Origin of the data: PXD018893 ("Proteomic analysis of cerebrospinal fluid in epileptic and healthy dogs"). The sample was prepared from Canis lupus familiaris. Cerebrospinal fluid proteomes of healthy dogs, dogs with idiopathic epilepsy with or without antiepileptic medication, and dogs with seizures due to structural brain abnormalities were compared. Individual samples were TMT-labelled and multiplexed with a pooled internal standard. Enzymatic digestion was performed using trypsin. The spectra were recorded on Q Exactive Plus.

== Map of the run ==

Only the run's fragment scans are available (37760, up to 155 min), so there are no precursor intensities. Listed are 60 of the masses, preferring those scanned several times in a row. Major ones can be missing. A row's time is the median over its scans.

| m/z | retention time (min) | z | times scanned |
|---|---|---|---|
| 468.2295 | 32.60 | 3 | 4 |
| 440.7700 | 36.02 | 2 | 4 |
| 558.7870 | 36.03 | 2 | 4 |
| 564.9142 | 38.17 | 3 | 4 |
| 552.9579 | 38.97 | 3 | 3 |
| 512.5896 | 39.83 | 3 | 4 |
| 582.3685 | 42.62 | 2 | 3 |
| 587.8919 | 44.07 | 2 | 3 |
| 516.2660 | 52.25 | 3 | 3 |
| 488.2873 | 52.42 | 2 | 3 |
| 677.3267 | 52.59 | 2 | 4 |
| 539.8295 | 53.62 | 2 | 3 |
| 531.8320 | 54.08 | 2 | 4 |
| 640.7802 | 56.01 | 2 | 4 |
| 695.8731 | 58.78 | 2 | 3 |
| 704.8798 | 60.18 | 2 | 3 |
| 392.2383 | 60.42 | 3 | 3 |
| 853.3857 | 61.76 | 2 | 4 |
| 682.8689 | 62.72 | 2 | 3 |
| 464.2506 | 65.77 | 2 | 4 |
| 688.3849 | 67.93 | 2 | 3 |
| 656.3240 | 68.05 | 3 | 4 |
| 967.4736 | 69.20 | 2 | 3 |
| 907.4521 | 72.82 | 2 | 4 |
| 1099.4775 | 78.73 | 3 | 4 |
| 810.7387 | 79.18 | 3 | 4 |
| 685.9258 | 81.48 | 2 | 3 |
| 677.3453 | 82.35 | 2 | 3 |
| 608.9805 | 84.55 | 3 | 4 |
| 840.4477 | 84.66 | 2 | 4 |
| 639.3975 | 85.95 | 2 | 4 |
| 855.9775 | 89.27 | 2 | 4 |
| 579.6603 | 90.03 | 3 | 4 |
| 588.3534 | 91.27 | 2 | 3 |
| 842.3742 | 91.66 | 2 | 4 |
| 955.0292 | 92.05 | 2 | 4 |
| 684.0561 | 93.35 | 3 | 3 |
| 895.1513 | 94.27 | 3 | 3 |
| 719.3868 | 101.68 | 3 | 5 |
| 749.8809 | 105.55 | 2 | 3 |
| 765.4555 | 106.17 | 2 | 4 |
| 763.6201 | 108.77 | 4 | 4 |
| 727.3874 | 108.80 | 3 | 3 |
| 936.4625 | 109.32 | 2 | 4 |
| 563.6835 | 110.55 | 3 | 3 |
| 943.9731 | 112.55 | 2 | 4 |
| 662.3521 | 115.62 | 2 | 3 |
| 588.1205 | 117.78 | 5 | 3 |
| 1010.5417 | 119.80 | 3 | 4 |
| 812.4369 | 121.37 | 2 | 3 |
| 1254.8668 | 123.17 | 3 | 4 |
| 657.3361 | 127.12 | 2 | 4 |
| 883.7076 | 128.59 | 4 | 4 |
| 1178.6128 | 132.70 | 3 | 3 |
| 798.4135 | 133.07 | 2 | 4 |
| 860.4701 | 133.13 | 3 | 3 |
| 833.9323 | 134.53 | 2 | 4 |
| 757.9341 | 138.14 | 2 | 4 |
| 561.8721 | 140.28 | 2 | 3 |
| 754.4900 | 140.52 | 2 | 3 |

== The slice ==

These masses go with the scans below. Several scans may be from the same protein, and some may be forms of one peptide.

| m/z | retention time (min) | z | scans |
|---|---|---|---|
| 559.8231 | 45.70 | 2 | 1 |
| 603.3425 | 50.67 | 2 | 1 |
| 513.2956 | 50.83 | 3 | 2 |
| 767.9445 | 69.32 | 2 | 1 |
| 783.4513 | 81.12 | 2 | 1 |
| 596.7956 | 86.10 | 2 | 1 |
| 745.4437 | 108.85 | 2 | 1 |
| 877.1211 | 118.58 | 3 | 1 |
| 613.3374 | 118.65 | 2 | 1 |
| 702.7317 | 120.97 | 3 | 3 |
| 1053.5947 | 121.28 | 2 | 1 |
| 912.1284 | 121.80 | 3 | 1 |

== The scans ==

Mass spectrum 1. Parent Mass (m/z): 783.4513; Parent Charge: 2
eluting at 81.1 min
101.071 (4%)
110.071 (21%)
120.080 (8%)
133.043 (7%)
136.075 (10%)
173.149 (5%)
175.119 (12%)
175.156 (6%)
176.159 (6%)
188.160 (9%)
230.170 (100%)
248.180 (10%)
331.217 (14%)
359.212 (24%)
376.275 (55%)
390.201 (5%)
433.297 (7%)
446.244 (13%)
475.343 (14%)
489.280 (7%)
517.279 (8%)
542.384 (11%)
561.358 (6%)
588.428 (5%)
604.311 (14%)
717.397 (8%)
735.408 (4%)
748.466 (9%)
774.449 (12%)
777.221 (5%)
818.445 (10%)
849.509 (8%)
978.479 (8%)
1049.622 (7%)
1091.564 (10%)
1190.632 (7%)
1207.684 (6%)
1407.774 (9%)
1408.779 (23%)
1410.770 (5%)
Candidate: [TMT6plex]-ESASLTC[Carbamidomethyl]LVK[TMT6plex]
Conf.: very high
Next best: none close
Protein: Ig-like domain-containing protein (A0A8C0Q5S7)
Assigned peaks:
376.275 → y1 +K[TMT6plex]
475.343 → y2 +V
588.428 → y3 +L
748.466 → y4 +C[Carbamidomethyl]
849.509 → y5 +T
1049.622 → y7 +SL
1207.684 → y9 +SA
359.212 → b1 +[TMT6plex]-E
446.244 → b2 +S
517.279 → b3 +A
604.311 → b4 +S
717.397 → b5 +L
818.445 → b6 +T
978.479 → b7 +C[Carbamidomethyl]
1091.564 → b8 +L
1190.632 → b9 +V
331.217 → a1
489.280 → a3
774.449 → precursor-H2O++
133.043 → imm C(cam)
230.170 → cleaved tag

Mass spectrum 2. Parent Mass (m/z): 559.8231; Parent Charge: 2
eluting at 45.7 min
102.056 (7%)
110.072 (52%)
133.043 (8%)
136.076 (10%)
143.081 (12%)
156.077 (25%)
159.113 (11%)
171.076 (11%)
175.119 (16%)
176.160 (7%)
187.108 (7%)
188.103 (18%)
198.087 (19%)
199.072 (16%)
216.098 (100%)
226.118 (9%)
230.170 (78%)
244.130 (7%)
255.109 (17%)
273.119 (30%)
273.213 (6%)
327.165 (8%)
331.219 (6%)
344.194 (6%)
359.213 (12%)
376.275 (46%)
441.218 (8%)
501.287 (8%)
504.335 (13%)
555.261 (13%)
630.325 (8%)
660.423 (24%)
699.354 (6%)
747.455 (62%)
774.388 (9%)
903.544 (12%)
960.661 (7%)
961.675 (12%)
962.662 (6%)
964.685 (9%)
Candidate: NTGVSVGQK[TMT6plex]
Conf.: very high
Next best: none close
Protein: Opioid binding protein/cell adhesion molecule like (OPCML, A0A8C0M3A6)
Assigned peaks:
376.275 → y1 +K[TMT6plex]
504.335 → y2 +Q
660.423 → y4 +VG
747.455 → y5 +S
903.544 → y7 +GV
216.098 → b2 +NT
273.119 → b3 +G
198.087 → b2-H2O
199.072 → b2-NH3
255.109 → b3-H2O
188.103 → a2
159.113 → int(VS-CO)
187.108 → int(VS)
226.118 → int(GVS-H2O)
244.130 → int(GVS)
230.170 → cleaved tag

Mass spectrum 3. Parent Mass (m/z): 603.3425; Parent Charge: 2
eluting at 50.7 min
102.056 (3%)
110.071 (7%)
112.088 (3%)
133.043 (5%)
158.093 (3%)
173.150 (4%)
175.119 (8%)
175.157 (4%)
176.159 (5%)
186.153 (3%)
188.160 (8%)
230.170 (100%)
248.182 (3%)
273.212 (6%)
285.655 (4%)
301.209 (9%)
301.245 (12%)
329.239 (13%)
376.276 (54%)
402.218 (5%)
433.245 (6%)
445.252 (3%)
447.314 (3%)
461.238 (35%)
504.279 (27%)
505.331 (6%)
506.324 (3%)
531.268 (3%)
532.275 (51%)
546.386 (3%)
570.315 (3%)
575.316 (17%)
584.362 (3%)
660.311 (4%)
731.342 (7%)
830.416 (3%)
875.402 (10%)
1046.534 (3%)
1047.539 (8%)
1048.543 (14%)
Candidate: [TMT6plex]-GDEEAVK[TMT6plex]
Conf.: high
Next best: none close
Protein: Legumain (LGMN, A0A8C0T170)
Assigned peaks:
376.276 → y1 +K[TMT6plex]
546.386 → y3 +AV
402.218 → b2 +[TMT6plex]-GD
531.268 → b3 +E
660.311 → b4 +E
731.342 → b5 +A
830.416 → b6 +V
102.056 → imm E
230.170 → cleaved tag

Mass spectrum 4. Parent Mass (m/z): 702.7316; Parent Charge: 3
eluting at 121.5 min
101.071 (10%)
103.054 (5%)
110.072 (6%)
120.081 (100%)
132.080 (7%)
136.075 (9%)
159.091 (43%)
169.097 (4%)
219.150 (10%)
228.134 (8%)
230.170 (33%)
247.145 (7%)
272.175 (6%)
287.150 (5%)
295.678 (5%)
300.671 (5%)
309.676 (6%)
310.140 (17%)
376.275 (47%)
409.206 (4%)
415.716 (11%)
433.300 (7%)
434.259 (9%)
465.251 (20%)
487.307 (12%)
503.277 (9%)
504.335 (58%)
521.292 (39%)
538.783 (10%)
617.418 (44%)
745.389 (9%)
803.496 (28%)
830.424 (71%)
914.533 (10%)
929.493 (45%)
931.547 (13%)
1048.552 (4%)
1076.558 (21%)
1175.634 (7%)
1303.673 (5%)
Candidate: [TMT6plex]-GFSPPDVFVQWLQK[TMT6plex]
Conf.: very high
Next best: none close
Protein: Ig-like domain-containing protein (A0A8C0Q5S7)
Assigned peaks:
376.275 → y1 +K[TMT6plex]
504.335 → y2 +Q
617.418 → y3 +L
803.496 → y4 +W
931.547 → y5 +Q
434.259 → b2 +[TMT6plex]-GF
521.292 → b3 +S
830.424 → b6 +PPD
929.493 → b7 +V
1076.558 → b8 +F
1175.634 → b9 +V
487.307 → y2-NH3
914.533 → y5-NH3
503.277 → b3-H2O
219.150 → int(VF-CO)
228.134 → int(VQ)
247.145 → int(VF)
310.140 → int(PPD)
409.206 → int(PPDV)
101.071 → imm Q
120.081 → imm F
159.091 → imm W
230.170 → cleaved tag

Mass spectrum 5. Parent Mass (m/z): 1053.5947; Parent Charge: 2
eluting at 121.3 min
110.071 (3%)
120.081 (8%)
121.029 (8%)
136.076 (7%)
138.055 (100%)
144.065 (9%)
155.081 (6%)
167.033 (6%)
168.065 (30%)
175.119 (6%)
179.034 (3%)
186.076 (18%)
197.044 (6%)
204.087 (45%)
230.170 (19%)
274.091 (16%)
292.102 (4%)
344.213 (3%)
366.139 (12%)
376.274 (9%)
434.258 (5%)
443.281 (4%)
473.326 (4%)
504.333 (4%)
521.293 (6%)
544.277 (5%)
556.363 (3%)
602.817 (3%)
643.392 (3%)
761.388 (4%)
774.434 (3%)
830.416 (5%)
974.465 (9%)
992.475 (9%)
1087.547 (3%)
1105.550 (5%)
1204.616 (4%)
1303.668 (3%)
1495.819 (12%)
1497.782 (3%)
The same neutral mass as scan 4, in a different charge state and at about the same time. Recurring here: that scan's b2, b3, b6, y1 and y2.
Candidate: [TMT6plex]-GFSPPDVFVQWLQK[TMT6plex]
Conf.: high
Next best: none close
Protein: Ig-like domain-containing protein (A0A8C0Q5S7)
Assigned peaks:
376.274 → y1 +K[TMT6plex]
504.333 → y2 +Q
434.258 → b2 +[TMT6plex]-GF
521.293 → b3 +S
830.416 → b6 +PPD
1303.668 → b10
120.081 → imm F
230.170 → cleaved tag

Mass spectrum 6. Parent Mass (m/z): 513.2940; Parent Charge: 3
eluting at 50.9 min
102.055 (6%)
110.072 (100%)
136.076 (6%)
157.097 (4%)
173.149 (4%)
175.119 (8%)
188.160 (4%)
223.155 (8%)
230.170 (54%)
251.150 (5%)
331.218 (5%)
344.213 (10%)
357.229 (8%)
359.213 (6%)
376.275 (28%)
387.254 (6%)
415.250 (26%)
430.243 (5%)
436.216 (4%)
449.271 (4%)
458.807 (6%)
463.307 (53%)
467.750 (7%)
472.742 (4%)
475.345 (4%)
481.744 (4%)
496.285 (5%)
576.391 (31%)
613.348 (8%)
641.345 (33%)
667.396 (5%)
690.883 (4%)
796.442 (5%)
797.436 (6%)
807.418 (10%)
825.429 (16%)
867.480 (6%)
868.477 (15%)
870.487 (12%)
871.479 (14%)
Candidate: [TMT6plex]-EGLIANTM[Oxidation]SK[TMT6plex]
Conf.: low
Next best: none close
Protein: Sodium channel protein (SCN4A, A0A8I3PLQ4), if the peptide is right
Assigned peaks:
376.275 → y1 +K[TMT6plex]
463.307 → y2 +S
825.429 → y5 +NTM[Oxidation]
359.213 → b1 +[TMT6plex]-E
223.155 → y2-H2O++
807.418 → y5-H2O
496.285 → y7-H2O++
331.218 → a1
102.055 → imm E
230.170 → cleaved tag

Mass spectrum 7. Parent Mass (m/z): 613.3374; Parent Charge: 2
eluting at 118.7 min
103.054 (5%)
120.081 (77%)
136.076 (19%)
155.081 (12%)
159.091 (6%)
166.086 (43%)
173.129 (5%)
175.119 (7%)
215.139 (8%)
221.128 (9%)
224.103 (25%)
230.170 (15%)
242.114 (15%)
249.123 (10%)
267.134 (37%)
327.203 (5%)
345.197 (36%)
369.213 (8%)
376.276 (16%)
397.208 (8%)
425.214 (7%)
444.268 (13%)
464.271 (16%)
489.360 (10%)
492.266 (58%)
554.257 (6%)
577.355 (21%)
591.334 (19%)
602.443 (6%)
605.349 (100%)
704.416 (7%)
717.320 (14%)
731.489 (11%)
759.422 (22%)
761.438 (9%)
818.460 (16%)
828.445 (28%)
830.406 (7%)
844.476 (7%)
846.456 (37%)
Candidate: [TMT6plex]-DFLPGSITF
Conf.: very high
Next best: none close
Protein: Ig-like domain-containing protein (A0A8C0Q5S7)
Assigned peaks:
166.086 → y1 +F
267.134 → y2 +T
345.197 → b1 +[TMT6plex]-D
492.266 → b2 +F
605.349 → b3 +L
759.422 → b5 +PG
846.456 → b6 +S
249.123 → y2-H2O
828.445 → b6-H2O
464.271 → a2
577.355 → a3
818.460 → a6
155.081 → int(PG)
215.139 → int(IT)
224.103 → int(PGS-H2O)
242.114 → int(PGS)
120.081 → imm F
230.170 → cleaved tag

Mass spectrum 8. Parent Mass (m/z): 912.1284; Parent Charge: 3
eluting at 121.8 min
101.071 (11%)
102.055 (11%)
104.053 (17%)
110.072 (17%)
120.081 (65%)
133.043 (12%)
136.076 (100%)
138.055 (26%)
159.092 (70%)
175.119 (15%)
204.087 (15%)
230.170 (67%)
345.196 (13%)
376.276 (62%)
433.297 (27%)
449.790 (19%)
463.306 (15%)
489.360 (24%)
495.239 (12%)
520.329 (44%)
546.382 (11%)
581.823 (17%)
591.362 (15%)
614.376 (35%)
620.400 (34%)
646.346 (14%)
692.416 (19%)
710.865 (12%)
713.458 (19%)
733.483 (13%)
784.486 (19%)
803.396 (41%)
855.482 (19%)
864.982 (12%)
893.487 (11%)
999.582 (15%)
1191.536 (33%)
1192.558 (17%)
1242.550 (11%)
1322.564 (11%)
Candidate: [TMT6plex]-SEVEEWSDMYTVTSQLMLK[TMT6plex]
Conf.: high
Next best: none close
Protein: Cell adhesion molecule 1 (CADM1, A0A8P0PR88)
Assigned peaks:
376.276 → y1 +K[TMT6plex]
489.360 → y2 +L
620.400 → y3 +M
733.483 → y4 +L
803.396 → b5
1191.536 → b8 +WSD
1322.564 → b9 +M
101.071 → imm Q
102.055 → imm E
104.053 → imm M
136.076 → imm Y
159.092 → imm W
230.170 → cleaved tag

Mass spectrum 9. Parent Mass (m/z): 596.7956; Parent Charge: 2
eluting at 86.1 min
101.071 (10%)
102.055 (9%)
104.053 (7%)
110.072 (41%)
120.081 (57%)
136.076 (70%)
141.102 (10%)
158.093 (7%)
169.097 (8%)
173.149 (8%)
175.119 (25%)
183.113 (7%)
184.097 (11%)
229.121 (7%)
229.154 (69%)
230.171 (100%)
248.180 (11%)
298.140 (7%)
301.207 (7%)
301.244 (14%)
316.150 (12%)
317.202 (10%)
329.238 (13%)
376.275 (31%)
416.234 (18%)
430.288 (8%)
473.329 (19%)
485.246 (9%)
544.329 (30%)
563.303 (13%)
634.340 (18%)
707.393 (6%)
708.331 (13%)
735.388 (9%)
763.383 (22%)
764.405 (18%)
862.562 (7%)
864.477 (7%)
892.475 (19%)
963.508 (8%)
Candidate: [TMT6plex]-TFDDYFR
Conf.: moderate
Next best: none close
Protein: mannosyl-oligosaccharide 1,3-1,6-alpha-mannosidase (A0A8C0S692), if the peptide is right
Assigned peaks:
175.119 → y1 +R
485.246 → y3 +YF
708.331 → b4
158.093 → y1-NH3
120.081 → imm F
136.076 → imm Y
230.171 → cleaved tag

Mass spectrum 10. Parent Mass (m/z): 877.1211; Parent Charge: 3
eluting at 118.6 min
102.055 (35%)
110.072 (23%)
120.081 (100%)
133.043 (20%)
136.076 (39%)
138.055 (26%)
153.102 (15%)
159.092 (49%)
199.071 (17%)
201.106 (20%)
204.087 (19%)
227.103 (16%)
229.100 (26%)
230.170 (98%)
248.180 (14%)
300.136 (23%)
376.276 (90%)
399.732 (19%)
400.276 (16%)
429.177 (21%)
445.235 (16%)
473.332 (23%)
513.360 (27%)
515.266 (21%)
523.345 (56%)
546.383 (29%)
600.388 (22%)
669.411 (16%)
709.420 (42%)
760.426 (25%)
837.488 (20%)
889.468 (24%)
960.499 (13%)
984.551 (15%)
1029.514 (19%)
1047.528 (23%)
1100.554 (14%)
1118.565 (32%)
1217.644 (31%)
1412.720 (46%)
Candidate: [TMT6plex]-GILSC[Carbamidomethyl]EASAVPMAEFQWFK[TMT6plex]
Conf.: very high
Next best: none close
Protein: Opioid binding protein/cell adhesion molecule like (OPCML, A0A8C0M3A6)
Assigned peaks:
376.276 → y1 +K[TMT6plex]
523.345 → y2 +F
709.420 → y3 +W
837.488 → y4 +Q
984.551 → y5 +F
1412.720 → y9
400.276 → b2 +[TMT6plex]-GI
513.360 → b3 +L
600.388 → b4 +S
760.426 → b5 +C[Carbamidomethyl]
889.468 → b6 +E
960.499 → b7 +A
1047.528 → b8 +S
1118.565 → b9 +A
1217.644 → b10 +V
1029.514 → b8-H2O
1100.554 → b9-H2O
201.106 → int(PM-CO)
229.100 → int(PM)
300.136 → int(PMA)
429.177 → int(PMAE)
102.055 → imm E
120.081 → imm F
133.043 → imm C(cam)
159.092 → imm W
230.170 → cleaved tag

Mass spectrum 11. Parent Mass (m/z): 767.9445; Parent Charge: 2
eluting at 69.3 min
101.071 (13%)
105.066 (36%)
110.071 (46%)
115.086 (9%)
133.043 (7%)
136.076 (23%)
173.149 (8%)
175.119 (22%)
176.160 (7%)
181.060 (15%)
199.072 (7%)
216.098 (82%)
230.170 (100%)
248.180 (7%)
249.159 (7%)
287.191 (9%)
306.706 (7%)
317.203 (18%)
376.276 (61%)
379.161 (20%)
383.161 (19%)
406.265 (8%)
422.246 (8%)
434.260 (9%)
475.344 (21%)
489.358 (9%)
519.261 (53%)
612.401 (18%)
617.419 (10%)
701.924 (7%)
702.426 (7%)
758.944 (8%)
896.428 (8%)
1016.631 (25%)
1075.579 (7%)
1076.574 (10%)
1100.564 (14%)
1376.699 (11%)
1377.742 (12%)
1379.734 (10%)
Candidate: [TMT6plex]-SSN[Deamidated]GQTIQLK[TMT6plex]
Conf.: very high
Next best: none close
Protein: Osteomodulin (A0A8C0PVE7)
Assigned peaks:
376.276 → y1 +K[TMT6plex]
489.358 → y2 +L
617.419 → y3 +Q
1016.631 → y7
317.203 → b1 +[TMT6plex]-S
519.261 → b3 +SN[Deamidated]
758.944 → precursor-H2O++
101.071 → imm Q
230.170 → cleaved tag

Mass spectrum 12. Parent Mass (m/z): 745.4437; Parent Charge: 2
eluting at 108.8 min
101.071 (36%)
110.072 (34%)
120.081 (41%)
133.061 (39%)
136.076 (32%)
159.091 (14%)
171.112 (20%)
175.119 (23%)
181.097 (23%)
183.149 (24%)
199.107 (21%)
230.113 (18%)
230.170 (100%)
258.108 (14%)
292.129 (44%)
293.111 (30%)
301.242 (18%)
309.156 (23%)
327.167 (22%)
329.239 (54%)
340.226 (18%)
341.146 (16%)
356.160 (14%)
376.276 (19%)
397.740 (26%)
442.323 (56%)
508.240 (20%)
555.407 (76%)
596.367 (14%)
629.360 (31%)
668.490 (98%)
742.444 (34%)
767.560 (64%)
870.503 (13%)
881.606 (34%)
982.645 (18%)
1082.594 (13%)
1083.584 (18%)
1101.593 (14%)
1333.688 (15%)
Candidate: [TMT6plex]-VIILVNTPTQY
Conf.: very high
Next best: none close
Protein: Opioid binding protein/cell adhesion molecule like (OPCML, A0A8C0M3A6)
Assigned peaks:
508.240 → y4
329.239 → b1 +[TMT6plex]-V
442.323 → b2 +I
555.407 → b3 +I
668.490 → b4 +L
767.560 → b5 +V
881.606 → b6 +N
982.645 → b7 +T
292.129 → y2-H2O
293.111 → y2-NH3
301.242 → a1
171.112 → int(TP-CO)
181.097 → int(TP-H2O)
199.107 → int(TP)
230.113 → int(TQ)
309.156 → int(PTQ-H2O)
327.167 → int(PTQ)
101.071 → imm Q
136.076 → imm Y
230.170 → cleaved tag

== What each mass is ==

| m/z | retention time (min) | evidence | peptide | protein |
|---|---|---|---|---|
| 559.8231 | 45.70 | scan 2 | NTGVSVGQK[TMT6plex] | OPCML |
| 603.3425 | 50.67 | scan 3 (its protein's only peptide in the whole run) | [TMT6plex]-GDEEAVK[TMT6plex] | LGMN (rests on one peptide) |
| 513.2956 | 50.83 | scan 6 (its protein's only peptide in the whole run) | [TMT6plex]-EGLIANTM[Oxidation]SK[TMT6plex] (only a guess) | SCN4A, if the peptide is right (rests on one peptide) |
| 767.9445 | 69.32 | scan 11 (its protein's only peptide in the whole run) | [TMT6plex]-SSN[Deamidated]GQTIQLK[TMT6plex] | Osteomodulin (A0A8C0PVE7) (rests on one peptide) |
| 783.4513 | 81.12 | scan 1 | [TMT6plex]-ESASLTC[Carbamidomethyl]LVK[TMT6plex] | Ig-like domain-containing protein (A0A8C0Q5S7) |
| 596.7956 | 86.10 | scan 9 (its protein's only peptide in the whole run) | [TMT6plex]-TFDDYFR (uncertain) | mannosyl-oligosaccharide 1,3-1,6-alpha-mannosidase (A0A8C0S692), if the peptide is right (rests on one peptide) |
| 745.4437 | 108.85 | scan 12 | [TMT6plex]-VIILVNTPTQY | OPCML |
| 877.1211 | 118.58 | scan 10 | [TMT6plex]-GILSC[Carbamidomethyl]EASAVPMAEFQWFK[TMT6plex] | OPCML |
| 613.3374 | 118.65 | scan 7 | [TMT6plex]-DFLPGSITF | Ig-like domain-containing protein (A0A8C0Q5S7) |
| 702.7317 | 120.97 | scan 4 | [TMT6plex]-GFSPPDVFVQWLQK[TMT6plex] | Ig-like domain-containing protein (A0A8C0Q5S7) |
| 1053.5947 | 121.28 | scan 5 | [TMT6plex]-GFSPPDVFVQWLQK[TMT6plex] | Ig-like domain-containing protein (A0A8C0Q5S7) |
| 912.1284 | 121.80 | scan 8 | [TMT6plex]-SEVEEWSDMYTVTSQLMLK[TMT6plex] | CADM1 |

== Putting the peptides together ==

- Scans 1, 4, 5 and 7: 3 peptides of Ig-like domain-containing protein (A0A8C0Q5S7). These scans cover residues 7-15 and 323-346 of its 485 residues.
- Scans 2, 10 and 12: 3 peptides of Opioid binding protein/cell adhesion molecule like (OPCML, A0A8C0M3A6). These scans cover residues 88-98 and 231-258 of its 345 residues.